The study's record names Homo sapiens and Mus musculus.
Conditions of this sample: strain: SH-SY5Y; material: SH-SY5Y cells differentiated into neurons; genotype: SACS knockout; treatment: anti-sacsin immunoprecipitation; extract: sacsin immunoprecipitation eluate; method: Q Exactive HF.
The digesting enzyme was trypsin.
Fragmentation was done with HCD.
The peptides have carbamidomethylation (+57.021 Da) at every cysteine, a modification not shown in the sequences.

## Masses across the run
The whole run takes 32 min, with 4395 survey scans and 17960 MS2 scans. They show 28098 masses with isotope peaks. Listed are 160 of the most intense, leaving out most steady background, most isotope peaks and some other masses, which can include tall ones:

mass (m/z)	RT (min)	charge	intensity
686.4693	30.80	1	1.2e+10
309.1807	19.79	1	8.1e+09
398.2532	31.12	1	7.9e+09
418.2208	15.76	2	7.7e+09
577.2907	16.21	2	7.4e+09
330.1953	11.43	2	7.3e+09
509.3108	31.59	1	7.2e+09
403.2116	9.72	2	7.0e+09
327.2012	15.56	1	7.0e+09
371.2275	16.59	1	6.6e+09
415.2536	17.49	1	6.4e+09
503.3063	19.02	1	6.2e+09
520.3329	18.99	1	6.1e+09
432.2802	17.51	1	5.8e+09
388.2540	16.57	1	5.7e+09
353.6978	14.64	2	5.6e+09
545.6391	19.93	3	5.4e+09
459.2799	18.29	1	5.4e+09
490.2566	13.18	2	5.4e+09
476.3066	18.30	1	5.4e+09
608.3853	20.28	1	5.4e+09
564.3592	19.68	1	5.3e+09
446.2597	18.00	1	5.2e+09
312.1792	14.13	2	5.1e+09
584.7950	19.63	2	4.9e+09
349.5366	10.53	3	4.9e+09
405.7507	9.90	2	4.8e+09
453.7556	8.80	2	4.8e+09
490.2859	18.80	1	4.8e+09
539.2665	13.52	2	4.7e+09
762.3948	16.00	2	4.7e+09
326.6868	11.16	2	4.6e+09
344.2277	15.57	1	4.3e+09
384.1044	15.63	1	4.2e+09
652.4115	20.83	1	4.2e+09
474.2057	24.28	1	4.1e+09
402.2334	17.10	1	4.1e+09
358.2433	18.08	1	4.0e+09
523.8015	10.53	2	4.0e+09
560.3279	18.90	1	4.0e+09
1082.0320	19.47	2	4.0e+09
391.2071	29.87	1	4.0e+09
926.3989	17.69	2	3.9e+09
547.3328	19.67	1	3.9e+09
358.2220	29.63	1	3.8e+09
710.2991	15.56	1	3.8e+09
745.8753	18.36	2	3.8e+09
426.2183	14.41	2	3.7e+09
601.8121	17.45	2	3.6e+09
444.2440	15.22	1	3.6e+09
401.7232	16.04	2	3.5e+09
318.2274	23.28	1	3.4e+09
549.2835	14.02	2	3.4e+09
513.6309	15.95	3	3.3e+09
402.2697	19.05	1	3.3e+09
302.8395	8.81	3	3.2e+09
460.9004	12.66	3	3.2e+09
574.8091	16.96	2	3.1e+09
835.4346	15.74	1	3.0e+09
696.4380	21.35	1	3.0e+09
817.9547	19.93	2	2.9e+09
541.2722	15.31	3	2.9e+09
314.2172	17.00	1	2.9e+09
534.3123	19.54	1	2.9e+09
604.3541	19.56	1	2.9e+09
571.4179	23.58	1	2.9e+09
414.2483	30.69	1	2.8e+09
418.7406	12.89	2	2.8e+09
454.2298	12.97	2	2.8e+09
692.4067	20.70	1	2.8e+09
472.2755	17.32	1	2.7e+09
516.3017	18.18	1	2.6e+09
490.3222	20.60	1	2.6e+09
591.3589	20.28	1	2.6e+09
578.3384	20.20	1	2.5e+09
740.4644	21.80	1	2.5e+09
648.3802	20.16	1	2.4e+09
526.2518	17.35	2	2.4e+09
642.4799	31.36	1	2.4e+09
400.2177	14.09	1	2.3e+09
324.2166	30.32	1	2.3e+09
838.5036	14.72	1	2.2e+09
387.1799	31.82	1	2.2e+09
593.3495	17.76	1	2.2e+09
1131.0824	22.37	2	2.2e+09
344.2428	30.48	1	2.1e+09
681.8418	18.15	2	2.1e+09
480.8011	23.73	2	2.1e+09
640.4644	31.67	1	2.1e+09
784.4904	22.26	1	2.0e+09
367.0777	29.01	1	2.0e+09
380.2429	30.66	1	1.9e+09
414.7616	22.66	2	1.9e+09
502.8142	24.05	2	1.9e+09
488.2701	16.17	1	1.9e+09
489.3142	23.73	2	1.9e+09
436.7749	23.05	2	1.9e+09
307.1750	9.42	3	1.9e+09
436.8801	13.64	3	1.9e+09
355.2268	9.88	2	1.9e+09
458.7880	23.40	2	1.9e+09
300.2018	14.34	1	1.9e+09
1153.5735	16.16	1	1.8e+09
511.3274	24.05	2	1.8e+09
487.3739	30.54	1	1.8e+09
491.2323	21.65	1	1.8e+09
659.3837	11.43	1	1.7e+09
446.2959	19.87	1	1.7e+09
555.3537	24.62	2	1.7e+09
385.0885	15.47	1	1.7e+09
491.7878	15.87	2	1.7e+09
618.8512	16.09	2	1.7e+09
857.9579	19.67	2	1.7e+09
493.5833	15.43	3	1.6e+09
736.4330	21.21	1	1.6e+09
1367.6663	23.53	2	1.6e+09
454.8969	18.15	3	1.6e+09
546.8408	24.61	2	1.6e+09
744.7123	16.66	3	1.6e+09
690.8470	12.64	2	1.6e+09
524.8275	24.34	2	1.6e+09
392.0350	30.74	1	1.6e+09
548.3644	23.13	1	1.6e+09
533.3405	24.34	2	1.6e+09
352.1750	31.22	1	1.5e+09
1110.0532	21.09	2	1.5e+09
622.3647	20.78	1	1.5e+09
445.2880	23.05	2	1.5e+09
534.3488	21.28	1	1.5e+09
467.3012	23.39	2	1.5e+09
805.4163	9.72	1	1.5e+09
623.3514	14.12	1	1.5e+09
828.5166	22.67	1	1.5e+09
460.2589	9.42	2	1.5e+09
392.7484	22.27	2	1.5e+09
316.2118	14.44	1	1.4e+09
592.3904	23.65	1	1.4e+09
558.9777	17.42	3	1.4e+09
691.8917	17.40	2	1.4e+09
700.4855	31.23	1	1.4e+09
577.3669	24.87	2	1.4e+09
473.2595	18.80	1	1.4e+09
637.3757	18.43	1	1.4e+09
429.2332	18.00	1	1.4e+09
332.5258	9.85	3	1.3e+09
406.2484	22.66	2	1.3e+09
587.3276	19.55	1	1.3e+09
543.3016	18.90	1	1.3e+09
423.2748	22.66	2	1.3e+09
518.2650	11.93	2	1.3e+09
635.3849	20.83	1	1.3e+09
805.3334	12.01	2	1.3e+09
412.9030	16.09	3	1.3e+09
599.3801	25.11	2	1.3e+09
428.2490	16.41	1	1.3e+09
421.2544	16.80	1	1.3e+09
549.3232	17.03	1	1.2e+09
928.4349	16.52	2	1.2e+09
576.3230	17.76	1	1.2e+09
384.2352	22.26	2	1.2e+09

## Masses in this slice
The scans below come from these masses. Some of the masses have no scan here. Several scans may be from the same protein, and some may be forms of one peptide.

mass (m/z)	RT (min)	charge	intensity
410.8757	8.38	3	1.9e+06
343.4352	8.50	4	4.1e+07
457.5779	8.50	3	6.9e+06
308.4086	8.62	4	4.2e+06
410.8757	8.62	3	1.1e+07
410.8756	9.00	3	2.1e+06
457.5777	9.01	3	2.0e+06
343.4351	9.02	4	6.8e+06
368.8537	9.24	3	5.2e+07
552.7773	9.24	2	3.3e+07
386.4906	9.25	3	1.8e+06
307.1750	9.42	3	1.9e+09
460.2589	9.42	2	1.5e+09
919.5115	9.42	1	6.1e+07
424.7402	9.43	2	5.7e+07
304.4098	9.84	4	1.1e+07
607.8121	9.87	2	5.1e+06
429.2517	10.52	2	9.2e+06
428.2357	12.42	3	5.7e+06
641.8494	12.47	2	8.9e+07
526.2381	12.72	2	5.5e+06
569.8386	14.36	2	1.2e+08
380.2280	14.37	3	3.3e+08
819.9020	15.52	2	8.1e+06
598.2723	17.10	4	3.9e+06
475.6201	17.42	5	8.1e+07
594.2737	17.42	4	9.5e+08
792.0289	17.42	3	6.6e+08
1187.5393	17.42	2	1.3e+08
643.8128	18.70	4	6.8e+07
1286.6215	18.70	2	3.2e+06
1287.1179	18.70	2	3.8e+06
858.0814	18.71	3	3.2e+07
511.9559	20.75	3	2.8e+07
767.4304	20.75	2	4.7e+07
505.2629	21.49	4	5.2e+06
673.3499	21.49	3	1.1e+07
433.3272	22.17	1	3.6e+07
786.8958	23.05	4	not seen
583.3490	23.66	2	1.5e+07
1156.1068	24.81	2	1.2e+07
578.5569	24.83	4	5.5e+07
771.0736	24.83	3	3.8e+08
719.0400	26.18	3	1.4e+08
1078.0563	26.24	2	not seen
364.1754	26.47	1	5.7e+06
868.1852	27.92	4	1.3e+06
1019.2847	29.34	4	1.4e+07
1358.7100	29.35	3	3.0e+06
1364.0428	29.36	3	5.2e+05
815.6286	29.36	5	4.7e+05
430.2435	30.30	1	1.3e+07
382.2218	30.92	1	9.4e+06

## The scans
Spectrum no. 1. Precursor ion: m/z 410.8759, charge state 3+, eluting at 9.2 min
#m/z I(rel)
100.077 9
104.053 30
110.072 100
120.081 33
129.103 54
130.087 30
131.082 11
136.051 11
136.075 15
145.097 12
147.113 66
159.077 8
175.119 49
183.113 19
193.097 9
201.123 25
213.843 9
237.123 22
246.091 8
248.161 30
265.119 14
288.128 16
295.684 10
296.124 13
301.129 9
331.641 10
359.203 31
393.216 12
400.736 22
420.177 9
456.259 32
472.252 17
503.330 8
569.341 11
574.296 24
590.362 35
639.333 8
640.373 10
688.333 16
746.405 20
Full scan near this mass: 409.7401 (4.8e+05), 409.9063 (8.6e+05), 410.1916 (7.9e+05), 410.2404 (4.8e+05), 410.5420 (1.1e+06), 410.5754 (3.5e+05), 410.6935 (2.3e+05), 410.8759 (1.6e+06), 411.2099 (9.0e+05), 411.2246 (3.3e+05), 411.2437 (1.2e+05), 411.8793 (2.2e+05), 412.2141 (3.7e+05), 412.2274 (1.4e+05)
Fragment annotation:
110.072	imm H
175.119	y1
456.259	y4
359.203	y3
136.075	imm Y
296.124	b4^2
569.341	y5
331.641	b5^2
640.373	y6
301.129	b2
420.177	b3-H2O
Rank 1: HYHH(ox)ALPPSR (70%); or something else (30%)

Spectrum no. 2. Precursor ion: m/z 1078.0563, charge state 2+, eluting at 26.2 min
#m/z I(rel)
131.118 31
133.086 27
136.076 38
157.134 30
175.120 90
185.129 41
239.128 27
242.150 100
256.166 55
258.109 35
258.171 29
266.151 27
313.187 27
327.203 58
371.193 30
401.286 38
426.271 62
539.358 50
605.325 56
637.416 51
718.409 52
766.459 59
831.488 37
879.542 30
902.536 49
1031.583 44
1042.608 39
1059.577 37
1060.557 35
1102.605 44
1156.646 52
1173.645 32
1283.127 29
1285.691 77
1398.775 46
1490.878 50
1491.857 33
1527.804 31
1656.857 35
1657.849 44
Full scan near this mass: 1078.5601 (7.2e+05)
Fragment annotation:
242.150	b2
175.120	y1
1285.691	y10
766.459	y6
1156.646	y9
637.416	y5
1398.775	y11
1657.849	y13 13C
1042.608	y8
136.076	imm Y
401.286	y3
1656.857	y13
258.109	int QE
1527.804	y12
879.542	y7
371.193	b3
Rank 1: LQEQEELENYIEHVLLR (99%)

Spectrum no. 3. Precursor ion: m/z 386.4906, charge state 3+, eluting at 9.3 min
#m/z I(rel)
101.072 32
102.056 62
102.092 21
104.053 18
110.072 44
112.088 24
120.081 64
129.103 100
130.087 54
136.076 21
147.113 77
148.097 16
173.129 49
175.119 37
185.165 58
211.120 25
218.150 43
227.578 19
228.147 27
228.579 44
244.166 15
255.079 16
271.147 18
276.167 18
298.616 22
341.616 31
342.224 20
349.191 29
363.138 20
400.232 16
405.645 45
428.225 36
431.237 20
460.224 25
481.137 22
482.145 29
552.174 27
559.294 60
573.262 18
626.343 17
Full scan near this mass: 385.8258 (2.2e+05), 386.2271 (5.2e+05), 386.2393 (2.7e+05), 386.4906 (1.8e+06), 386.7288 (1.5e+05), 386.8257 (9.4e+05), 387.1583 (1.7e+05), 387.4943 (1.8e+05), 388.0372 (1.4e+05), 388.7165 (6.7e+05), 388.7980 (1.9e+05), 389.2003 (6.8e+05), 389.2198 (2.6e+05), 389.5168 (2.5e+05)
Fragment annotation:
129.103	y1-H2O
147.113	y1
102.056	imm E
130.087	y1-NH3
218.150	y2
101.072	imm Q
349.191	y3
552.174	b5
228.147	b2
460.224	y4-NH3
211.120	b2-NH3
112.088	imm R-NH3
481.137	b4
104.053	imm M
Rank 1: ARAEAEQMAK, carrying an iron(III) ion in place of three protons (+52.911 Da) at an undetermined site (90%)

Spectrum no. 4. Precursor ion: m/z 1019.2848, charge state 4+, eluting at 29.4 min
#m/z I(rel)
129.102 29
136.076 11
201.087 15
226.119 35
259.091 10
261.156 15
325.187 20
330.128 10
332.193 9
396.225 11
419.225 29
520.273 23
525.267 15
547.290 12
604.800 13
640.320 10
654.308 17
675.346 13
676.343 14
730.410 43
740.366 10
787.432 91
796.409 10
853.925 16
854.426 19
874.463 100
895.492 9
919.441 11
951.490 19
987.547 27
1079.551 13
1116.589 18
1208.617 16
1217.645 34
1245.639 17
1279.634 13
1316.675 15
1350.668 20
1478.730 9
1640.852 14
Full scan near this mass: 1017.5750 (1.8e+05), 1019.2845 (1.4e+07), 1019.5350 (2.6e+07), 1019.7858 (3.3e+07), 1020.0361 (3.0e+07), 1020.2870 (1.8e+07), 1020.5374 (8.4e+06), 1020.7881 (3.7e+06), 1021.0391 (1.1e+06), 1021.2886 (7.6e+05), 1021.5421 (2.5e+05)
Fragment annotation:
874.463	y9
787.432	y8
730.410	y7
226.119	int PQ
1217.645	b21^2
419.225	y4
129.102	y1-H2O
987.547	y10
520.273	y5
325.187	int PQV
1350.668	b12
854.426	b15^2 13C
951.490	b8
1116.589	y11
654.308	int PQVAEE
1245.639	y12
853.925	b15^2
201.087	int AE
1316.675	y13
525.267	int PQVAE
261.156	y2
1640.852	y16
604.800	b10^2
1279.634	b11
1079.551	b9
675.346	b6
547.290	b5
396.225	int PQVA
136.076	imm Y
919.441	b16^2
796.409	b14^2
640.320	b11^2
330.128	int AEE
259.091	int EE
332.193	y3
1478.730	b13
Rank 1: KAEAFQLYQEAAQLDMLLEKLPQVAEEISGPLTSANK (99%)

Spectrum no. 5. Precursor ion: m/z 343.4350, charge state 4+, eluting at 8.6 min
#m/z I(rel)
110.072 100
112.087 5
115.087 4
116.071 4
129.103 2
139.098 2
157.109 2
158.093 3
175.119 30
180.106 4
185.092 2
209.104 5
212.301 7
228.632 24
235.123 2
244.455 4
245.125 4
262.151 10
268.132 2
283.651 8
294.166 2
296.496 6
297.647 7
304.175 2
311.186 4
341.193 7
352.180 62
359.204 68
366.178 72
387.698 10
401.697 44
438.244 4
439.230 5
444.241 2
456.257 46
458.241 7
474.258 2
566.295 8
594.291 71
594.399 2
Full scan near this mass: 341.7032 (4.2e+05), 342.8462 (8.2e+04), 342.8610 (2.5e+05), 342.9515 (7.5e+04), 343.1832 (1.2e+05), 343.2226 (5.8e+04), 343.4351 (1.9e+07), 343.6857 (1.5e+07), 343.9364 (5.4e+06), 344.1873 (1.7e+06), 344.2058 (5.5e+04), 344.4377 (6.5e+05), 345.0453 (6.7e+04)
Fragment annotation:
110.072	imm H
366.178	b5^2
594.291	b4
359.204	y3
456.257	y4
401.697	b6^2
175.119	y1
228.632	y4^2
262.151	y2
566.295	a4
458.241	b7^2
297.647	b4^2
341.193	y3-H2O
209.104	int HA
112.087	imm R-NH3
439.230	y4-NH3
244.455	b5^3
438.244	y4-H2O
245.125	y2-NH3
180.106	y3^2
158.093	y1-NH3
294.166	b2
185.092	int PS
157.109	y1-H2O
268.132	b6^3
Rank 1: RHYHHALPPSR (99%)

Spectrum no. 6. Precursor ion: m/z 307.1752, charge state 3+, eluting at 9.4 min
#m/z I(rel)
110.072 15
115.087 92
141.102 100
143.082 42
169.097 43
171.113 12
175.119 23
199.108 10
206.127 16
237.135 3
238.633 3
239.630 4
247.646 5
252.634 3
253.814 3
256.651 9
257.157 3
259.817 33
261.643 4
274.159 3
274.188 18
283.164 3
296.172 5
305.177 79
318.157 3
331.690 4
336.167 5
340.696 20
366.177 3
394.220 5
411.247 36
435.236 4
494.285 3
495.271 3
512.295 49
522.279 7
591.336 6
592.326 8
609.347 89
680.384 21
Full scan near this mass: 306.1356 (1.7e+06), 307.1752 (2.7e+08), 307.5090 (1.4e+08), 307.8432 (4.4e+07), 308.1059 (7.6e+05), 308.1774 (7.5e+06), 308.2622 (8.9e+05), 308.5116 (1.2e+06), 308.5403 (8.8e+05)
Fragment annotation:
141.102	int AP-CO
115.087	a2
609.347	y5
305.177	y5^2
512.295	y4
169.097	int AP
143.082	b2
411.247	y3
259.817	y7^3
175.119	y1
680.384	y6
340.696	y6^2
274.188	y2
206.127	y3^2
110.072	imm H
171.113	int PT-CO
199.108	int PT
256.651	y4^2
592.326	y5-NH3
591.336	y5-H2O
296.172	y5-H2O^2
247.646	y4-H2O^2
336.167	int PTH
394.220	y3-NH3
331.690	y6-H2O^2
435.236	int PTHV
494.285	y4-H2O
495.271	y4-NH3
237.135	int HV
318.157	int PTH-H2O
Rank 1: AAPAPTHVR (99%)

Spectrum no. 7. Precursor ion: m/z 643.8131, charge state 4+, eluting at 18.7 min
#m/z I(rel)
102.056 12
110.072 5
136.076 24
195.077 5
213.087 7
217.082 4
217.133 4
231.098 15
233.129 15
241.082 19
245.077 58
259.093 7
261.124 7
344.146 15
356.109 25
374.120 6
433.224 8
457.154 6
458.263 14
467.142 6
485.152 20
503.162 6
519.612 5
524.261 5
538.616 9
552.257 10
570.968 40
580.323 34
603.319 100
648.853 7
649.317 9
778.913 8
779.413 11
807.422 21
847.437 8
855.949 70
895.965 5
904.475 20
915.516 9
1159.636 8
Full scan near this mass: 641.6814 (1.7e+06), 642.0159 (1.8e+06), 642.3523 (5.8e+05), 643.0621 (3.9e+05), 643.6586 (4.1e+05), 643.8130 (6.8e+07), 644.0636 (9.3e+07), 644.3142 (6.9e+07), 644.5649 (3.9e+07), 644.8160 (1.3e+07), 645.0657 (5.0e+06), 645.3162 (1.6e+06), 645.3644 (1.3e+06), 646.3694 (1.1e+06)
Fragment annotation:
603.319	y15^3
855.949	y14^2
245.077	int ED
570.968	y14^3
580.323	y9^2
356.109	b3-H2O
136.076	imm Y
807.422	y13^2
485.152	b4-H2O
904.475	y15^2
241.082	b2-H2O
233.129	int YP-CO
344.146	int DEV
231.098	a2
458.263	y7^2
102.056	a1
779.413	y12^2 13C
552.257	int PGPYH
538.616	y13^3
915.516	y7
778.913	y12^2
1159.636	y9
847.437	y14-NH3^2
648.853	y10^2
259.093	b2
261.124	int YP
374.120	b3
503.162	b4
110.072	imm H
895.965	y15-NH3^2
519.612	y12^3
217.082	int ED-CO
Rank 1: EEDEVYPPGPYHPFPNYIRPR (99%)

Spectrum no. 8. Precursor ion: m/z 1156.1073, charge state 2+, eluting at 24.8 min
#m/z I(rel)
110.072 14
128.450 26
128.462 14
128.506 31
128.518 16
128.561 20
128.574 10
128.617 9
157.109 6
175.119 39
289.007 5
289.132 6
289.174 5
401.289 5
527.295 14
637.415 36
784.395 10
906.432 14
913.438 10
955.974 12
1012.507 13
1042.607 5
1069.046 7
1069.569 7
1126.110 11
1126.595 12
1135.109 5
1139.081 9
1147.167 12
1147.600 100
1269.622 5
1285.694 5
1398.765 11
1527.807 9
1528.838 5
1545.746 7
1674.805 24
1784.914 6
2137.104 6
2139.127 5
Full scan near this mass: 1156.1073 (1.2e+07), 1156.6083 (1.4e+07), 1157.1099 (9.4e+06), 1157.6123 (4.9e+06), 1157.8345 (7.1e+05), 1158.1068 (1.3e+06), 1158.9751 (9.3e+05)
Compared with scan 2, this peptide measures about 156.10 Da heavier. Recurring here: that scan's y1, y3, y5, y8, y10, y11 and y12. Shifted by that mass: that scan's b3 to 527.295 (b4 here).
Fragment annotation:
1147.600	precursor-NH3^2
175.119	y1
637.415	y5
1674.805	b13
110.072	imm H
527.295	b4
906.432	b14^2
1012.507	b16^2
955.974	b15^2
1398.765	y11
784.395	b6
913.438	b7
1527.807	y12
1069.046	b17^2
1545.746	b12
1784.914	y14
157.109	y1-H2O
2137.104	b17
401.289	y3
1042.607	y8
1269.622	b10
1285.694	y10
Rank 1: RLQEQEELENYIEHVLLR (99%)

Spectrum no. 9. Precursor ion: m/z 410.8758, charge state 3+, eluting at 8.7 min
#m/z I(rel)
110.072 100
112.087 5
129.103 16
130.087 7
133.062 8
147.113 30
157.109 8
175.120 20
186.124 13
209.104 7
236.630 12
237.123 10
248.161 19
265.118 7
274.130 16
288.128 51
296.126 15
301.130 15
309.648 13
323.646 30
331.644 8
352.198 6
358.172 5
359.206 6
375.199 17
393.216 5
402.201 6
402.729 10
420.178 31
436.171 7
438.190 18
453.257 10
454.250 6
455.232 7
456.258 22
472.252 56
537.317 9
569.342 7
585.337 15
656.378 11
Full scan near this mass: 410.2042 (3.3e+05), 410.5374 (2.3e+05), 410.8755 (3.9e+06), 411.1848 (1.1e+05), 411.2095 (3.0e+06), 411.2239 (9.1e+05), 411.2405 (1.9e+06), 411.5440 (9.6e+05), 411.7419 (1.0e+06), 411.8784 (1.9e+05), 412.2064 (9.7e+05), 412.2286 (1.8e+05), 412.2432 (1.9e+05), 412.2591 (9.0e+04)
Fragment annotation:
110.072	imm H
472.252	y4
288.128	b4^2
420.178	b3-H2O
323.646	b5^2
175.120	y1
438.190	b3
375.199	y3
585.337	y5
301.130	b2
236.630	y4^2
656.378	y6
157.109	y1-H2O
209.104	int HA
358.172	y3-NH3
112.087	imm R-NH3
Rank 1: HYHHALPP(ox)SR (65%); or HYHHALP(ox)PSR (10%); or something else (25%)

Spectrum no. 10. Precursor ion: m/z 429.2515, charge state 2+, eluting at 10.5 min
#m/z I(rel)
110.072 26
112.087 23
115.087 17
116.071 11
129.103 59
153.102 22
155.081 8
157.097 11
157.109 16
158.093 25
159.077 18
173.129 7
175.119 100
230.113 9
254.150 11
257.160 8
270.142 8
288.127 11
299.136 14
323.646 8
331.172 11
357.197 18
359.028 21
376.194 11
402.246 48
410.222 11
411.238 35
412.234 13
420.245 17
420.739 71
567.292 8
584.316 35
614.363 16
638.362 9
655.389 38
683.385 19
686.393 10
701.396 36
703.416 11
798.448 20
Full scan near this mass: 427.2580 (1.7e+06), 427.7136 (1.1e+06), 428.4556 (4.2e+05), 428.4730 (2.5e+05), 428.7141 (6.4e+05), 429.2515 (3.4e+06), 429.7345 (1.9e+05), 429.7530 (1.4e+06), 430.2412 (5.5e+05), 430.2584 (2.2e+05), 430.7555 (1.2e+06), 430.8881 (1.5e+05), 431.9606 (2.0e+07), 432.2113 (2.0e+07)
Fragment annotation:
175.119	y1
420.739	precursor-NH3^2
129.103	int GV-CO
655.389	a7
701.396	y7
411.238	y4-NH3
584.316	b6
158.093	y1-NH3
112.087	imm R-NH3
683.385	b7
420.245	precursor-H2O^2
614.363	y6
157.109	y1-H2O
412.234	b4-H2O
157.097	int GV
254.150	int VPG
331.172	b3
155.081	int PG
567.292	b6-NH3
257.160	y2-NH3
Rank 1: RSSVPGVR (99%)

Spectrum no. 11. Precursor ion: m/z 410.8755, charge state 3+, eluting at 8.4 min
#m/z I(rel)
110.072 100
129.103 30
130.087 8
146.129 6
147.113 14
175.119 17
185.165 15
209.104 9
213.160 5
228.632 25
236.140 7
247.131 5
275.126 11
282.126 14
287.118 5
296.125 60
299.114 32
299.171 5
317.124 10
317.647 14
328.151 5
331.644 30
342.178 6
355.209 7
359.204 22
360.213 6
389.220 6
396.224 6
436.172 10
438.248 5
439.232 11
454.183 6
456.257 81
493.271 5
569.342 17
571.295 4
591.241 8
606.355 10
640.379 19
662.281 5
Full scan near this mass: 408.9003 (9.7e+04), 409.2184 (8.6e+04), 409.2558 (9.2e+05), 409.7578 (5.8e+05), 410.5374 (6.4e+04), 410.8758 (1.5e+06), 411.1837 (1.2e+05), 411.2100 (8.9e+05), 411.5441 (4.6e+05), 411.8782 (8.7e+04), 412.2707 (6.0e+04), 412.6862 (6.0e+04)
Compared with scan 5, this peptide measures about 140.11 Da lighter. Recurring here: that scan's y1, y3, y4 and y4^2. Moved by the same mass, divided by the ion's charge: scan 5's b4 to 454.183 (b3 here), b5^2 to 296.125 (b4^2 here), b6^2 to 331.644 (b5^2 here).
Fragment annotation:
110.072	imm H
456.257	y4
296.125	b4^2
299.114	b2-H2O
331.644	b5^2
228.632	y4^2
359.204	y3
640.379	y6
175.119	y1
569.342	y5
439.232	y4-NH3
275.126	int HH
317.124	b2
436.172	b3-H2O
209.104	int HA
591.241	b4
342.178	y3-NH3
389.220	y7^2
454.183	b3
247.131	int HH-CO
287.118	b4-H2O^2
662.281	b5
438.248	y4-H2O
Rank 1: H(ox)YHHALPPSR (65%); or HYH(ox)HALPPSR (5%); or something else (30%)

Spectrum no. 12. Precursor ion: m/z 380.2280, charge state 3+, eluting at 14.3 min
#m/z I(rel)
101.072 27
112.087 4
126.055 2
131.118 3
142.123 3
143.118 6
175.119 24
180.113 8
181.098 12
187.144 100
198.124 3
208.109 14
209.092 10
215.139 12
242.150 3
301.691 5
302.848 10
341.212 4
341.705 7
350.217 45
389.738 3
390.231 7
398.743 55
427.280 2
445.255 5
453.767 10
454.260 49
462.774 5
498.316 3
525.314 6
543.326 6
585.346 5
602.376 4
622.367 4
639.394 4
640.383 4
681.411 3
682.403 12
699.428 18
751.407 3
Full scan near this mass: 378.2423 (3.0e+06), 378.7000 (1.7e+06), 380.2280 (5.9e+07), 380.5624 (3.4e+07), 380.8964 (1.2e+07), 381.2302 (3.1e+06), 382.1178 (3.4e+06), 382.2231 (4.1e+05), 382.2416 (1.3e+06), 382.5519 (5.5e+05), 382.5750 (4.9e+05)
Fragment annotation:
187.144	a2
398.743	y7^2
454.260	y8-NH3^2
350.217	y6^2
101.072	imm Q
175.119	y1
699.428	y6
682.403	y6-NH3
215.139	b2
453.767	y8-H2O^2
390.231	y7-NH3^2
341.705	y6-NH3^2
525.314	int PSALR
585.346	y5-NH3
462.774	y8^2
301.691	y5^2
602.376	y5
112.087	imm R-NH3
341.212	y6-H2O^2
622.367	int PPSALR
389.738	y7-H2O^2
242.150	int LQ
498.316	y4-NH3
681.411	y6-H2O
427.280	y3-NH3
Rank 1: TLQPPSALRR (99%)

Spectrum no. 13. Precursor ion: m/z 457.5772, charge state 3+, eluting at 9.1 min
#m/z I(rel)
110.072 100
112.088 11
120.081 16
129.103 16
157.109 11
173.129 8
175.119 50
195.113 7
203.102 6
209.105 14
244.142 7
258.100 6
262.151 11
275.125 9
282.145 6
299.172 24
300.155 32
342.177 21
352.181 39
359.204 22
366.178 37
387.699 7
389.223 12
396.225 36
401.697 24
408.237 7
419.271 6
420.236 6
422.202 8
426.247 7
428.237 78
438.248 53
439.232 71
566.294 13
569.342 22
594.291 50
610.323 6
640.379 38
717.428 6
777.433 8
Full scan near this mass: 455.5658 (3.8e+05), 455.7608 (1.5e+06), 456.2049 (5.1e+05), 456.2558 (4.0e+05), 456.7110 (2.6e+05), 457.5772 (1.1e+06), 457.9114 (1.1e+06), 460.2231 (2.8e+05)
The same neutral mass as scan 5, at another charge and at about the same time. Recurring here: scan 5's b4, b5^2, b6^2, y1, y2 and y3.
Fragment annotation:
110.072	imm H
439.232	y4-NH3
438.248	y4-H2O
175.119	y1
594.291	b4
640.379	y6
366.178	b5^2
401.697	b6^2
359.204	y3
569.342	y5
342.177	y3-NH3
209.105	int HA
566.294	a4
389.223	y7^2
112.088	imm R-NH3
157.109	y1-H2O
262.151	y2
275.125	int HH
777.433	y7
195.113	int PP
244.142	y2-H2O
282.145	int PPS
Rank 1: RHYHHALPPSR (99%)

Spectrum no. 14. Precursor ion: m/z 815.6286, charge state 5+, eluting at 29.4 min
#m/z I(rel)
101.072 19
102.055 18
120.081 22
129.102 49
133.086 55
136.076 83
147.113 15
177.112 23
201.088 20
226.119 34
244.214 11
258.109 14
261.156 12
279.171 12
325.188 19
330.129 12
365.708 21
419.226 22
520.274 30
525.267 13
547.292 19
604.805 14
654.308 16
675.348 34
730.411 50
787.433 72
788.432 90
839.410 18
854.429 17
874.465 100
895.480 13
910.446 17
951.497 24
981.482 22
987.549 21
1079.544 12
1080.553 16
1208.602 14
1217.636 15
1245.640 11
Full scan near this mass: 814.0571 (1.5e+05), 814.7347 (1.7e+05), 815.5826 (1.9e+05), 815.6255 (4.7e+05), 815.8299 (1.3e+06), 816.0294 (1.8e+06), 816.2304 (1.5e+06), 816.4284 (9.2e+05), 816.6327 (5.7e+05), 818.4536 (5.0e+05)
The same neutral mass as scan 4, at another charge and at about the same time. The peaks in common include scan 4's y2, y4, y5, y7, y8, y9, y10 and y12.
Fragment annotation:
874.465	y9
788.432	b7
136.076	imm Y
787.433	y8
730.411	y7
129.102	y1-H2O
226.119	int PQ
675.348	b6
520.274	y5
951.497	b8
120.081	imm F
419.226	y4
365.708	y7^2
987.549	y10
201.088	int AE
325.188	int PQV
547.292	b5
101.072	imm Q
102.055	imm E
910.446	b16-H2O^2
654.308	int PQVAEE
1217.636	b21^2
147.113	y1
1208.602	b10
604.805	b10^2
258.109	int QE
525.267	int PQVAE
330.129	int AEE
261.156	y2
1245.640	y12
Rank 1: KAEAFQLYQEAAQLDMLLEKLPQVAEEISGPLTSANK (90%)

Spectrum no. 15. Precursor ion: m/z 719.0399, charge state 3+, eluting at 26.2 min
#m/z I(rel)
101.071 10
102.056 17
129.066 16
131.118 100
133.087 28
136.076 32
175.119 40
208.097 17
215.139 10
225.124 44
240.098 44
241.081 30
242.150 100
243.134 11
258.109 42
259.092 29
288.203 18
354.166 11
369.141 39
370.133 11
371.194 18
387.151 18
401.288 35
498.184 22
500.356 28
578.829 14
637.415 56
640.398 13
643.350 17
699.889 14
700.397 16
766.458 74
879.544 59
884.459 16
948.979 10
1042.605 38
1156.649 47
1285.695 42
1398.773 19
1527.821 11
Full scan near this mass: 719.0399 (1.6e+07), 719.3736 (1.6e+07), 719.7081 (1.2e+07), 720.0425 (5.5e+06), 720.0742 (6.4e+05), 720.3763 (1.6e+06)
Same neutral mass as scan 2, in a different charge state and at about the same time. The peaks in common include that scan's y5, y6, y7, y8, y9, y10, y11 and y12.
Fragment annotation:
242.150	b2
766.458	y6
879.544	y7
637.415	y5
1156.649	y9
240.098	int QE-H2O
225.124	b2-NH3
1285.695	y10
258.109	int QE
175.119	y1
369.141	int EQE-H2O
1042.605	y8
401.288	y3
136.076	imm Y
241.081	int EE-H2O
259.092	int EE
500.356	y4
1398.773	y11
371.194	b3
288.203	y2
387.151	int EQE
643.350	y10^2
102.056	imm E
578.829	y9^2
699.889	y11^2
1527.821	y12
243.134	int EL
354.166	b3-NH3
101.071	imm Q
948.979	y15-NH3^2
215.139	int EL-CO
Rank 1: LQEQEELENYIEHVLLR (99%)

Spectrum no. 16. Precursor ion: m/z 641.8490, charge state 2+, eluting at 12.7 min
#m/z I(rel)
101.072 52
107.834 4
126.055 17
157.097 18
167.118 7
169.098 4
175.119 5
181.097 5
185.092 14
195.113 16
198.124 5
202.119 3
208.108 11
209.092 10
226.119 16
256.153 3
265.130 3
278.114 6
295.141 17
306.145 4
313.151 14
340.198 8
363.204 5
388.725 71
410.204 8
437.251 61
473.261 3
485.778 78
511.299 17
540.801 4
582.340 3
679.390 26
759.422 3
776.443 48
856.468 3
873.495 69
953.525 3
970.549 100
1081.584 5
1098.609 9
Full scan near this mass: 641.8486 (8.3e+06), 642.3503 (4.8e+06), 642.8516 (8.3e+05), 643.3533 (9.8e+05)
Fragment annotation:
970.549	y10
485.778	y10^2
388.725	y8^2
873.495	y9
437.251	y9^2
101.072	imm Q
776.443	y8
679.390	y7
157.097	a2
511.299	y5
295.141	b3-H2O
226.119	int PQ
195.113	int PP
313.151	b3
185.092	b2
1098.609	y11
340.198	y7^2
410.204	b4
167.118	int PP-CO
175.119	y1
1081.584	y11-NH3
363.204	int PPPA
198.124	int PQ-CO
169.098	int PA
953.525	y10-NH3
856.468	y9-NH3
759.422	y8-NH3
582.340	y6
Rank 1: SPQPPPPAPAPAR (99%)

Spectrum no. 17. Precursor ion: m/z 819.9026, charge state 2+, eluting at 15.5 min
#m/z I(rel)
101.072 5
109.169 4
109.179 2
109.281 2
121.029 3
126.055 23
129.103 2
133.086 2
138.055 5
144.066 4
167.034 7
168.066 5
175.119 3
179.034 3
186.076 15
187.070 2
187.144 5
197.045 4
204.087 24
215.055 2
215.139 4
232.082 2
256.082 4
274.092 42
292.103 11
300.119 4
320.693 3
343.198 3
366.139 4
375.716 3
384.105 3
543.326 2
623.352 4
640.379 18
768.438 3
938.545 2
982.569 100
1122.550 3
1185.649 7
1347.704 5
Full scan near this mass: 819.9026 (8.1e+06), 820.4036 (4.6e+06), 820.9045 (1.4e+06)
Fragment annotation:
982.569	Y0
274.092	oxonium NeuAc-H2O
204.087	oxonium HexNAc
640.379	y6
186.076	oxonium HexNAc-H2O
292.103	oxonium NeuAc
1185.649	Y1
187.144	a2
138.055	oxonium HexNAc fragment
101.072	imm Q
168.066	oxonium HexNAc-2H2O
144.066	oxonium HexNAc fragment
215.139	b2
623.352	y6-NH3
366.139	oxonium HexHexNAc
320.693	y6^2
175.119	y1
375.716	y7-H2O^2
768.438	y7
343.198	b3
543.326	y5
Rank 1: TLQPPSALR plus O-linked sugar of composition HexNAc1Hex1NeuAc1 (+656.228 Da), site not determined (90%)

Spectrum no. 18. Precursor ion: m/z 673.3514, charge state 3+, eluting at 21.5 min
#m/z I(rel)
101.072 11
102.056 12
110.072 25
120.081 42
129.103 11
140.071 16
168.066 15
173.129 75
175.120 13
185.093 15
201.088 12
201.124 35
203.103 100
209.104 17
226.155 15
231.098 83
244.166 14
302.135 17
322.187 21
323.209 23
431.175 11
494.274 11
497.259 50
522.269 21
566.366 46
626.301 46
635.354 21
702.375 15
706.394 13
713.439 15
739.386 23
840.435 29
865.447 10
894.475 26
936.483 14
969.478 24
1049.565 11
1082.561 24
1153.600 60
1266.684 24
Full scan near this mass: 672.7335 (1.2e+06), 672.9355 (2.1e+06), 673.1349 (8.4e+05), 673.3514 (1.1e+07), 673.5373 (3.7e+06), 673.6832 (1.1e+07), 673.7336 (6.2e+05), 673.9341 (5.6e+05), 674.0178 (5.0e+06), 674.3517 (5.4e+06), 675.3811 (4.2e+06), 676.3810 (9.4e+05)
Fragment annotation:
203.103	a2
231.098	b2
1153.600	y10
497.259	y4
626.301	y5
840.435	y7
894.475	y16^2
110.072	imm H
969.478	y8
1082.561	y9
1266.684	y11
739.386	y6
322.187	int IAH
209.104	int AH
302.135	b3
702.375	y12^2
936.483	b9
175.120	y1
201.088	int EA
102.056	imm E
431.175	b4
101.072	imm Q
1049.565	b10
865.447	b8
Rank 1: TEAEIAHIALETLEGHQR (99%)

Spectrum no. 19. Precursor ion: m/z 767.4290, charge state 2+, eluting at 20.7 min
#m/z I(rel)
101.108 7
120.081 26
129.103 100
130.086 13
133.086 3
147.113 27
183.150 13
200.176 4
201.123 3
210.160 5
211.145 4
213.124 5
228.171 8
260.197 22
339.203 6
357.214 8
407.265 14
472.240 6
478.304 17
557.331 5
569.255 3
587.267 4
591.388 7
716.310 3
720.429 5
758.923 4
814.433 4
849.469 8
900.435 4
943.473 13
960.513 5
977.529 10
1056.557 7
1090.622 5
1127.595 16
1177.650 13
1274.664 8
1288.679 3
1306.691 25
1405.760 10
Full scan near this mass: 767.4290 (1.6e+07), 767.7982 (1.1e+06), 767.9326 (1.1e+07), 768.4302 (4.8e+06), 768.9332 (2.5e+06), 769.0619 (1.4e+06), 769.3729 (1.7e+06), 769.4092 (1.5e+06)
Fragment annotation:
129.103	y1-H2O
147.113	y1
120.081	imm F
1306.691	y11
260.197	y2
478.304	y4
1127.595	b10
407.265	y3
130.086	y1-NH3
943.473	b8
1177.650	y10
1405.760	y12
977.529	y8
849.469	y7
1274.664	b11
228.171	b2
357.214	b3
1056.557	b9
101.108	a1
591.388	y5
339.203	b3-H2O
472.240	b8^2
720.429	y6
557.331	b5
210.160	b2-H2O
1090.622	y9
960.513	y8-NH3
200.176	a2
211.145	b2-NH3
758.923	precursor-NH3^2
814.433	b7
1288.679	y11-H2O
201.123	int SL
Rank 1: KVESLQEEIAFLK (99%)

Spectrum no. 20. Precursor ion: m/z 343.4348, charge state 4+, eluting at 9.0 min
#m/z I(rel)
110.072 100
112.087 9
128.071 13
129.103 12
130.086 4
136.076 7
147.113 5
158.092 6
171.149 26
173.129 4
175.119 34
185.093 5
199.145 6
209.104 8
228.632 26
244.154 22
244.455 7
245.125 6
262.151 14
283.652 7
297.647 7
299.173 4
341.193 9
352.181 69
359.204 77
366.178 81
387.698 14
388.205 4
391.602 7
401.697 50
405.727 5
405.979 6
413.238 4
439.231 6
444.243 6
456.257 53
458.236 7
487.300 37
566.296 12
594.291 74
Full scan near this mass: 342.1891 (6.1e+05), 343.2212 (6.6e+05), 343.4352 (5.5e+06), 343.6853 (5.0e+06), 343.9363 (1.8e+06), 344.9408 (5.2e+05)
The same neutral mass as scan 13, at another charge and at about the same time. The peaks in common include scan 13's b4, b5^2, b6^2, y1, y2 and y3.
Fragment annotation:
110.072	imm H
366.178	b5^2
359.204	y3
594.291	b4
456.257	y4
401.697	b6^2
175.119	y1
228.632	y4^2
262.151	y2
566.296	a4
112.087	imm R-NH3
341.193	y3-H2O
209.104	int HA
244.455	b5^3
458.236	b7^2
297.647	b4^2
136.076	imm Y
158.092	y1-NH3
245.125	y2-NH3
439.231	y4-NH3
185.093	int PS
Rank 1: RHYHHALPPSR (99%)

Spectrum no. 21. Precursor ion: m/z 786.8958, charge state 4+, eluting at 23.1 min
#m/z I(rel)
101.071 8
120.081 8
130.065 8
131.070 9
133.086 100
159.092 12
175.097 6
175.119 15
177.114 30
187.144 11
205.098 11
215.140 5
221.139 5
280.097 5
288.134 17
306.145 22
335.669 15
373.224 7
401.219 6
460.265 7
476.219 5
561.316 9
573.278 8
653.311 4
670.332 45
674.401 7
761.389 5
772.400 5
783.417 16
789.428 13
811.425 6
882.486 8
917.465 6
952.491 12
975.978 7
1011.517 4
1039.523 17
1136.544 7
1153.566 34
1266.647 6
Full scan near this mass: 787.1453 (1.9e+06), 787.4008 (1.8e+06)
Fragment annotation:
670.332	y5
783.417	y6
175.119	y1
335.669	y5^2
159.092	imm W
882.486	y7
101.071	imm Q
573.278	y4
811.425	b16^2
917.465	b18^2
772.400	b8
1011.517	y8
653.311	y5-NH3
Rank 1: SPQPPPPAPAPARDELPDWNEVLPPWDR (90%)

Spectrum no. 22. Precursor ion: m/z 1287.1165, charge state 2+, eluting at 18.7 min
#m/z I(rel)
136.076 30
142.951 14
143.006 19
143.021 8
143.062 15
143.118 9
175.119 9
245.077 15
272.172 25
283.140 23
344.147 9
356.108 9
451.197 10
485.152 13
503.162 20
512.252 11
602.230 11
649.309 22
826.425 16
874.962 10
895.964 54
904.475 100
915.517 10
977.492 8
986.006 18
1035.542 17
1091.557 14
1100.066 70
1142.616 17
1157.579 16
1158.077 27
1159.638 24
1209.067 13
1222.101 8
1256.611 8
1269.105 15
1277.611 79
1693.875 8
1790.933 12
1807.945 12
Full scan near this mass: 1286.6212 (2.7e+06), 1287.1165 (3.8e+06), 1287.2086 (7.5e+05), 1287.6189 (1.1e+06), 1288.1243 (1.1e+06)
Fragment annotation:
904.475	y15^2
1277.611	precursor-H2O^2
1100.066	y18^2
895.964	y15-NH3^2
136.076	imm Y
1158.077	y19^2 13C
272.172	y2
1159.638	y9
649.309	int PPGPYH
503.162	b4
986.006	y16^2
1142.616	y9-NH3
1035.542	y17^2
1157.579	y19^2
245.077	int ED
1091.557	y18-NH3^2
485.152	b4-H2O
1807.945	y15
602.230	b5
512.252	int PPGPY
915.517	y7
344.147	int DEV
175.119	y1
356.108	b3-H2O
977.492	y16-NH3^2
1222.101	y20^2
1693.875	y14-NH3
Rank 1: EEDEVYPPGPYHPFPNYIRPR picked at isotope +1 (99%)

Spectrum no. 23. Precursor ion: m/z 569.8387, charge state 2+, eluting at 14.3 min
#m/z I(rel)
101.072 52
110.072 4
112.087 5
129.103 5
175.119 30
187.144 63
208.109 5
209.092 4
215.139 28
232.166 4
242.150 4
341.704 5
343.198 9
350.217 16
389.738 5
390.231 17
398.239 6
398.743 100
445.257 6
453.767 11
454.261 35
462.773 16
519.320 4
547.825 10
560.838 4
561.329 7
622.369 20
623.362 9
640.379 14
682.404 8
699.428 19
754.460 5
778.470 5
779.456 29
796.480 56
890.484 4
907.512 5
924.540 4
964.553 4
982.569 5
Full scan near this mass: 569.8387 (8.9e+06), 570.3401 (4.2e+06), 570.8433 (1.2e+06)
The same neutral mass as scan 12, at another charge and at about the same time. Recurring here: scan 12's b2, y1, y6, y6^2, y7^2 and y8^2.
Fragment annotation:
398.743	y7^2
187.144	a2
796.480	y7
101.072	imm Q
454.261	y8-NH3^2
175.119	y1
779.456	y7-NH3
215.139	b2
622.369	int PPSALR
699.428	y6
390.231	y7-NH3^2
462.773	y8^2
350.217	y6^2
453.767	y8-H2O^2
343.198	b3
682.404	y6-NH3
561.329	precursor-NH3^2
341.704	y6-NH3^2
907.512	y8-NH3
778.470	y7-H2O
389.738	y7-H2O^2
112.087	imm R-NH3
964.553	b9
924.540	y8
560.838	precursor-H2O^2
519.320	y9^2
242.150	int LQ
Rank 1: TLQPPSALRR (99%)

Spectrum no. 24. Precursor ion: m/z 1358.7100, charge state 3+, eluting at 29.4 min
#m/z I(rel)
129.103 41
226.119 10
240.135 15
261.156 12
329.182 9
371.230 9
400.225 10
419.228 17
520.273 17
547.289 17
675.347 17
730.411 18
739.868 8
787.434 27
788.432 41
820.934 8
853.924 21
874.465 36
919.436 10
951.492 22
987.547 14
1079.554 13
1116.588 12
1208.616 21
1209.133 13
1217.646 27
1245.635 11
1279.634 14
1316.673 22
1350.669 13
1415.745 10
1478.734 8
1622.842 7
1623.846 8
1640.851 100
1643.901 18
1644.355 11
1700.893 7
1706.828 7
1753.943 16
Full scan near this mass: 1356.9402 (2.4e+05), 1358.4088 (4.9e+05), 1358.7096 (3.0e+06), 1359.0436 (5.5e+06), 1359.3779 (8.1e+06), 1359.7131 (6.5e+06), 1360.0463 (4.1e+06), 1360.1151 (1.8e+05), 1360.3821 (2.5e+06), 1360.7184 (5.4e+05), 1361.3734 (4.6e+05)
Same neutral mass as scan 14, at another charge and at about the same time. The peaks in common include scan 14's y2, y4, y5, y7, y8, y9, y10 and y12.
Fragment annotation:
1640.851	y16
129.103	y1-H2O
788.432	b7
874.465	y9
787.434	y8
1217.646	b21^2
1316.673	y13
951.492	b8
853.924	b15^2
730.411	y7
520.273	y5
675.347	b6
547.289	b5
419.228	y4
1753.943	y17
987.547	y10
1279.634	b11
1079.554	b9
1209.133	b21-NH3^2
1350.669	b12
1116.588	y11
261.156	y2
1245.635	y12
1644.355	b29^2
226.119	int PQ
400.225	b4
1415.745	y14
919.436	b16^2
329.182	b3
371.230	int LEK
1623.846	y16-H2O 13C
1478.734	b13
739.868	b13^2
820.934	y16^2
1706.828	b15
1622.842	y16-H2O
Rank 1: KAEAFQLYQEAAQLDMLLEKLPQVAEEISGPLTSANK (99%)

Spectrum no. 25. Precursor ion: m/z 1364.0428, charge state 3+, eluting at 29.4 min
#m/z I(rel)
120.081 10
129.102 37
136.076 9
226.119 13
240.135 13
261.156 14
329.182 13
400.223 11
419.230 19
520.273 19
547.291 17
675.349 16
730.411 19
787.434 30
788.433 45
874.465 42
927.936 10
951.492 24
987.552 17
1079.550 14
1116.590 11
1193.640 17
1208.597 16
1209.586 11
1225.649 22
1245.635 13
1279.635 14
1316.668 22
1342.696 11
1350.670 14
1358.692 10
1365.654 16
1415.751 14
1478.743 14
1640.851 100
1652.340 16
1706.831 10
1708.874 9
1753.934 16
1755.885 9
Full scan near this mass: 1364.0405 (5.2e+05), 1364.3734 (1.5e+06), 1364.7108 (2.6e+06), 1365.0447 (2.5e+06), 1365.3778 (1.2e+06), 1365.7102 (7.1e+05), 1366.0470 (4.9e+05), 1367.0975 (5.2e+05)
Against scan 4, this peptide measures about 16.00 Da heavier. The peaks in common include that scan's y7, y8, y9, y10, y11, y12, y13 and y16. Moved by the same mass, divided by the ion's charge: scan 4's b21^2 to 1225.649.
Fragment annotation:
1640.851	y16
788.433	b7
874.465	y9
129.102	y1-H2O
787.434	y8
951.492	b8
1316.668	y13
1225.649	b21^2
730.411	y7
419.230	y4
520.273	y5
547.291	b5
987.552	y10
1753.934	y17
1208.597	b10
1652.340	b29^2
675.349	b6
1478.743	b13
261.156	y2
1079.550	b9
1350.670	b12
1279.635	b11
1415.751	y14
226.119	int PQ
1245.635	y12
329.182	b3
400.223	b4
1116.590	y11
1706.831	b15
120.081	imm F
136.076	imm Y
Rank 1: KAEAFQLYQEAAQLDM(ox)LLEKLPQVAEEISGPLTSANK (99%)

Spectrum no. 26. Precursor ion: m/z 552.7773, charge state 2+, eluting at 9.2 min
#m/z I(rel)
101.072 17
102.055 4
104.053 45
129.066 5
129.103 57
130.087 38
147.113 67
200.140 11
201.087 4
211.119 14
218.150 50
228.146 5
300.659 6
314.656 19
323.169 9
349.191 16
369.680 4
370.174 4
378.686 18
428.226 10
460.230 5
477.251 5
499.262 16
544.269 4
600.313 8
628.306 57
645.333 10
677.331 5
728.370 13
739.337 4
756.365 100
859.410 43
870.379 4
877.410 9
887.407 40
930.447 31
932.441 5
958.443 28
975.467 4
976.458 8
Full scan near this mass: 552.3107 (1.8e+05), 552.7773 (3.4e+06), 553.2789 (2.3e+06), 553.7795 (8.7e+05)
Compared with scan 3, the neutral mass is about 52.91 Da lighter. Shared peaks include that scan's b2, y1, y2 and y3. Shifted by that mass: that scan's b4 to 428.226, b5 to 499.262.
Fragment annotation:
756.365	b7
147.113	y1
628.306	b6
129.103	y1-H2O
218.150	y2
104.053	imm M
859.410	a8
887.407	b8
130.087	y1-NH3
930.447	a9
958.443	b9
314.656	b6^2
378.686	b7^2
101.072	imm Q
349.191	y3
499.262	b5
211.119	b2-NH3
728.370	a7
200.140	y2-H2O
428.226	b4
877.410	y8
600.313	a6
228.146	b2
677.331	y6
477.251	y4
102.055	imm E
544.269	precursor-NH3^2
370.174	b7-NH3^2
369.680	b7-H2O^2
870.379	b8-NH3
201.087	int AE
739.337	b7-NH3
Rank 1: ARAEAEQMAK (99%)

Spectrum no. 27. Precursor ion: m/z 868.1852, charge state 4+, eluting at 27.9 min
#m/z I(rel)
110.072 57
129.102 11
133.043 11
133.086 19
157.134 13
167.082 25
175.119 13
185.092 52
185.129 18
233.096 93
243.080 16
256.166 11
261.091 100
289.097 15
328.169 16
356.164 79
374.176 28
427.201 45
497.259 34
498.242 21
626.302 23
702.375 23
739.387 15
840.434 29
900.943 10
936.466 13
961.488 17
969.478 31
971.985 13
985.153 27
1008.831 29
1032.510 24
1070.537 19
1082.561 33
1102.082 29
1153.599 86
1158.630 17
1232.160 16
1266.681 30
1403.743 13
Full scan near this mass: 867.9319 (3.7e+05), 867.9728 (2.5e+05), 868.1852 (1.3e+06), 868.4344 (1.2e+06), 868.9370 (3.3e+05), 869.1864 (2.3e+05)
Fragment annotation:
261.091	b2
233.096	a2
1153.599	y10
356.164	b3-H2O
110.072	imm H
427.201	b4-H2O
497.259	y4
1082.561	y9
969.478	y8
1266.681	y11
840.434	y7
1102.082	y20^2
374.176	b3
985.153	y26^3
626.302	y5
702.375	y12^2
498.242	b5-H2O
185.129	int LA
961.488	y25^3
1158.630	y21^2
243.080	b2-H2O
1232.160	y22^2
289.097	int CQ
739.387	y6
157.134	int LA-CO
1403.743	y12
175.119	y1
133.043	imm C(cam)
256.166	int LAA
Rank 1: EMLAAACQMFLGKTEAEIAHIALETLEGHQR picked at isotope +1 (98%)

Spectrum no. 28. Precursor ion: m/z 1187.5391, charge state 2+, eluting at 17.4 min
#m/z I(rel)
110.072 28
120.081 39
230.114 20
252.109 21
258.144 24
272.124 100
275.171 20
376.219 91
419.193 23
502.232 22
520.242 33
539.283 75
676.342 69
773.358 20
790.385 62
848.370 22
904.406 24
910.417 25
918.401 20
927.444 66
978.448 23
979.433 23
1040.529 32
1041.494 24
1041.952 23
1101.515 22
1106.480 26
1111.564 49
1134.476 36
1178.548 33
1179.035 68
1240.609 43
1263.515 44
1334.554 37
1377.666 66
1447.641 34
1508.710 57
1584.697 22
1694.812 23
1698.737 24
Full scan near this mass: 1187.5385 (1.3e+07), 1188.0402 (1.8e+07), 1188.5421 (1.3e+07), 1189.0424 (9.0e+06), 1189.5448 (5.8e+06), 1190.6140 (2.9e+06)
Fragment annotation:
272.124	b3
376.219	y3
539.283	y4
676.342	y5
1179.035	precursor-NH3^2
927.444	y7
1377.666	y11
790.385	y6
1508.710	y12
1111.564	y9
1263.515	b11
1240.609	y10
120.081	imm F
1334.554	b12
1134.476	b10
1447.641	b13
520.242	b5
1040.529	y8
110.072	imm H
1106.480	a10
910.417	y7-NH3
258.144	y2-NH3
1698.737	b15
1694.812	y14
978.448	y16^2
1041.952	b18-NH3^2
419.193	b4
1584.697	b14
1101.515	y18^2
502.232	b5-H2O
252.109	int HN
918.401	b16^2
773.358	y6-NH3
275.171	y2
230.114	int TQ
Rank 1: GDVFTCSVMHEALHNHYTQK (99%)

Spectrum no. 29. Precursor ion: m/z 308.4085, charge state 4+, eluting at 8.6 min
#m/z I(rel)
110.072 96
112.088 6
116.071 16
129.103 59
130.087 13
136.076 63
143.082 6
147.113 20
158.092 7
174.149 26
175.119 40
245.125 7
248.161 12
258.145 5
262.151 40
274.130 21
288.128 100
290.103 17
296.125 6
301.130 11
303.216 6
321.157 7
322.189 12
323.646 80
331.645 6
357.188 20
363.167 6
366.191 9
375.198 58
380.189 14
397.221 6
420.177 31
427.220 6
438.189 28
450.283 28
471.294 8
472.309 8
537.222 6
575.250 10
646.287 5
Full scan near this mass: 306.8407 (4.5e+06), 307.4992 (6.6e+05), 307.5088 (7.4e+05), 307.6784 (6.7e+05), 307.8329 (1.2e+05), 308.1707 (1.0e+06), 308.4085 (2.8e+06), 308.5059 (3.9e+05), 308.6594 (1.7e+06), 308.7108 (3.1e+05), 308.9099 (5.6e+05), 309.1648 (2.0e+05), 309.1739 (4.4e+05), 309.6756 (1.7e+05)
Fragment annotation:
288.128	b4^2
110.072	imm H
323.646	b5^2
136.076	imm Y
375.198	y3
262.151	y2
175.119	y1
420.177	b3-H2O
438.189	b3
357.188	y3-H2O
380.189	b6^2
322.189	int HAL
301.130	b2
575.250	b4
245.125	y2-NH3
158.092	y1-NH3
112.088	imm R-NH3
397.221	y7^2
646.287	b5
Rank 1: HYHHALPP(ox)SR (75%); or something else (25%)

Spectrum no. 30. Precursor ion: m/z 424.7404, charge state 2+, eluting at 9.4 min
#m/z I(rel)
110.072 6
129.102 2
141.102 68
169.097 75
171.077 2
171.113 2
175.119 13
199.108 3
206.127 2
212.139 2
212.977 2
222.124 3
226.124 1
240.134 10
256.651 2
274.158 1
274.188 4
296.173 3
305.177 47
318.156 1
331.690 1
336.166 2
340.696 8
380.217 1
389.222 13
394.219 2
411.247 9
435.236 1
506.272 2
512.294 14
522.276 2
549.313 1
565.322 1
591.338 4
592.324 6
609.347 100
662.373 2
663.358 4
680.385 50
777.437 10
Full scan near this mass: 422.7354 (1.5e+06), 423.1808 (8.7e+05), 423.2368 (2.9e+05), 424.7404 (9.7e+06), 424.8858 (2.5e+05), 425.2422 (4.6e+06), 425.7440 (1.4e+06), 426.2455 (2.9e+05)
Against scan 6, the neutral mass is about 71.04 Da lighter. The two peak together, so the shorter may have broken off the longer in the ion source. Shared peaks include that scan's y2, y3, y4, y4^2, y5, y5^2, y6 and y6^2.
Fragment annotation:
609.347	y5
169.097	b2
141.102	a2
680.385	y6
305.177	y5^2
512.294	y4
389.222	y7^2
175.119	y1
777.437	y7
240.134	b3
411.247	y3
340.696	y6^2
592.324	y5-NH3
110.072	imm H
591.338	y5-H2O
274.188	y2
663.358	y6-NH3
222.124	b3-H2O
296.173	y5-H2O^2
199.108	int PT
171.113	int PT-CO
336.166	int PTH
394.219	y3-NH3
256.651	y4^2
662.373	y6-H2O
212.139	a3
435.236	int PTHV
380.217	y7-H2O^2
318.156	int PTH-H2O
331.690	y6-H2O^2
Rank 1: APAPTHVR (99%)

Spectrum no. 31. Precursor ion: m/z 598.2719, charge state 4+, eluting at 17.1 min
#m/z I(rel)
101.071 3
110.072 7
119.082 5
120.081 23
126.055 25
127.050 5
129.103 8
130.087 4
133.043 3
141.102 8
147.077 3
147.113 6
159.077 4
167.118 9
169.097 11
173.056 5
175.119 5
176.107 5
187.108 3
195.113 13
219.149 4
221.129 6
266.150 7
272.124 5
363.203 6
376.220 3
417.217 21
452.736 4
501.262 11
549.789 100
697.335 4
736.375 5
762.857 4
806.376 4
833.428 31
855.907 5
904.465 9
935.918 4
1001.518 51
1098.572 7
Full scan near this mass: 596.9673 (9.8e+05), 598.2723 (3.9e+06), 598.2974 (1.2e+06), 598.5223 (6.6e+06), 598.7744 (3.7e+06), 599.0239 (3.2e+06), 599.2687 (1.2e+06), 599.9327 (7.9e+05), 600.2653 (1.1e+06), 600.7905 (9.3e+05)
Fragment annotation:
120.081	imm F
129.103	y1-H2O
110.072	imm H
147.113	y1
855.907	y14^2
272.124	b3
173.056	b2
130.087	y1-NH3
806.376	y6
697.335	y11^2
935.918	y15^2
762.857	y12^2
133.043	imm C(cam)
376.220	y3
101.071	imm Q
Rank 1: GDVFTCSVMHEALHNH(ox)YTQK (30%); or something else (70%)

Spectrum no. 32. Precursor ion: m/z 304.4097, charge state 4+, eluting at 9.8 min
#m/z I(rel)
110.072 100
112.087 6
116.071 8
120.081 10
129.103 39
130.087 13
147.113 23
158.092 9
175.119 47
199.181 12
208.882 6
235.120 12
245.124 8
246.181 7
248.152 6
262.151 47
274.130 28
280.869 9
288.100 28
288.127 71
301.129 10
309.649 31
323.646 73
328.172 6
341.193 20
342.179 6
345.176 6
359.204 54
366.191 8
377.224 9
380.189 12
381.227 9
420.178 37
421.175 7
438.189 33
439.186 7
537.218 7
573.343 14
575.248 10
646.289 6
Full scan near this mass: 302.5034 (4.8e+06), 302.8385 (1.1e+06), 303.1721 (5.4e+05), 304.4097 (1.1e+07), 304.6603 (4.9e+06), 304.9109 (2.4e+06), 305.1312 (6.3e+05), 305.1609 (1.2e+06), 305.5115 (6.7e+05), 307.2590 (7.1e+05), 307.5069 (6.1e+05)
Relative to scan 13, this peptide measures about 156.10 Da lighter. The peaks in common include scan 13's y1, y2 and y3. Moved by the same mass, divided by the ion's charge: that scan's b4 to 438.189 (b3 here), b5^2 to 288.127 (b4^2 here), b6^2 to 323.646 (b5^2 here).
Fragment annotation:
110.072	imm H
323.646	b5^2
288.127	b4^2
359.204	y3
262.151	y2
175.119	y1
420.178	b3-H2O
438.189	b3
341.193	y3-H2O
380.189	b6^2
301.129	b2
575.248	b4
158.092	y1-NH3
245.124	y2-NH3
342.179	y3-NH3
112.087	imm R-NH3
646.289	b5
Rank 1: HYHHALPPSR (99%)

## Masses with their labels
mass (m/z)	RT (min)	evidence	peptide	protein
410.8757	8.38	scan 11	H(ox)YHHALPPSR (uncertain)	VGF, if the peptide is right
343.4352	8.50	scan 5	RHYHHALPPSR	VGF
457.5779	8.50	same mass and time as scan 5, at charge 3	RHYHHALPPSR	VGF
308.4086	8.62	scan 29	HYHHALPP(ox)SR (uncertain)	VGF, if the peptide is right
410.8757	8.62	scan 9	HYHHALPP(ox)SR (uncertain)	VGF, if the peptide is right
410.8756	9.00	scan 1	HYHH(ox)ALPPSR (uncertain)	VGF, if the peptide is right
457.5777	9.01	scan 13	RHYHHALPPSR	VGF
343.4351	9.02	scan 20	RHYHHALPPSR	VGF
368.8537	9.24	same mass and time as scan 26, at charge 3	ARAEAEQMAK	FLOT1
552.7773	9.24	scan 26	ARAEAEQMAK	FLOT1
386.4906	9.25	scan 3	ARAEAEQMAK plus an iron(III) ion in place of three protons (+52.911 Da), site not determined	FLOT1
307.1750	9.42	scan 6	AAPAPTHVR	VGF
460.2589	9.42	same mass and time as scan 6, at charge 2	AAPAPTHVR	VGF
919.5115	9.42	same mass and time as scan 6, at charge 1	AAPAPTHVR	VGF
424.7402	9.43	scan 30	APAPTHVR	VGF
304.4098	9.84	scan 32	HYHHALPPSR	VGF
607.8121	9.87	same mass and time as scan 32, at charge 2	HYHHALPPSR	VGF
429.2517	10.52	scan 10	RSSVPGVR	VIM
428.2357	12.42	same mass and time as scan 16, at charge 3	SPQPPPPAPAPAR	VGF
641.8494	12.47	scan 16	SPQPPPPAPAPAR	VGF
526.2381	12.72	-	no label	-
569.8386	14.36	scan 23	TLQPPSALRR	VGF
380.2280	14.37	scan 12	TLQPPSALRR	VGF
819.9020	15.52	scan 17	TLQPPSALR and O-linked sugar of composition HexNAc1Hex1NeuAc1 (+656.228 Da), position not fixed by the fragments	VGF
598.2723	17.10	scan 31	GDVFTCSVMHEALHNH(ox)YTQK (only a guess)	-
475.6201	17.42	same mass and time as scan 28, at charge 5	GDVFTCSVMHEALHNHYTQK	-
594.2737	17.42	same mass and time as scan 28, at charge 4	GDVFTCSVMHEALHNHYTQK	-
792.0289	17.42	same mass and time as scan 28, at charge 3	GDVFTCSVMHEALHNHYTQK	-
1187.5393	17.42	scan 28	GDVFTCSVMHEALHNHYTQK	-
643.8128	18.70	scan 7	EEDEVYPPGPYHPFPNYIRPR	VGF
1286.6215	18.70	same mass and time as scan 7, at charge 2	EEDEVYPPGPYHPFPNYIRPR	VGF
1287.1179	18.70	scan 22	EEDEVYPPGPYHPFPNYIRPR picked at isotope +1	VGF
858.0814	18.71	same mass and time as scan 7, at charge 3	EEDEVYPPGPYHPFPNYIRPR	VGF
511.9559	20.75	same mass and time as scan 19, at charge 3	KVESLQEEIAFLK	VIM
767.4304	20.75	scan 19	KVESLQEEIAFLK	VIM
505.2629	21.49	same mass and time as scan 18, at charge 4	TEAEIAHIALETLEGHQR	FLOT1
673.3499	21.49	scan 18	TEAEIAHIALETLEGHQR	FLOT1
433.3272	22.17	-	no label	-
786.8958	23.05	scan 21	SPQPPPPAPAPARDELPDWNEVLPPWDR	VGF
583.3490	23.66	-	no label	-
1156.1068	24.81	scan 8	RLQEQEELENYIEHVLLR	VGF
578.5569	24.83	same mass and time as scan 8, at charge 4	RLQEQEELENYIEHVLLR	VGF
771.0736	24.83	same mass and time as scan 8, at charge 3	RLQEQEELENYIEHVLLR	VGF
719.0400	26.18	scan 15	LQEQEELENYIEHVLLR	VGF
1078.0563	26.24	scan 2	LQEQEELENYIEHVLLR	VGF
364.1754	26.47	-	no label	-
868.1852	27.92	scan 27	EMLAAACQMFLGKTEAEIAHIALETLEGHQR picked at isotope +1	FLOT1
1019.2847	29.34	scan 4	KAEAFQLYQEAAQLDMLLEKLPQVAEEISGPLTSANK	FLOT1
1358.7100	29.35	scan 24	KAEAFQLYQEAAQLDMLLEKLPQVAEEISGPLTSANK	FLOT1
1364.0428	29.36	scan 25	KAEAFQLYQEAAQLDM(ox)LLEKLPQVAEEISGPLTSANK	FLOT1
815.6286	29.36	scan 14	KAEAFQLYQEAAQLDMLLEKLPQVAEEISGPLTSANK	FLOT1
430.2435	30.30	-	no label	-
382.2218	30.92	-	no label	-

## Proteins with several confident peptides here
- Scans 2, 5, 6, 7, 8, 12, 13, 15, 16, 17, 20, 21, 22, 23, 30 and 32: 11 peptides of Neurosecretory protein VGF (VGF, O15240). These scans cover residues 496-574 and 596-613 of its 615 residues. Scans 1, 9, 11 and 29 may belong here too.
- Scans 3, 4, 14, 18, 24, 25, 26 and 27: 4 peptides of Flotillin-1 (FLOT1, O75955). These scans cover residues 79-109 and 331-377 of its 427 residues.
- Scans 10 and 19: 2 peptides of Vimentin (VIM, P08670). These scans cover residues 71-78 and 223-235 of its 466 residues.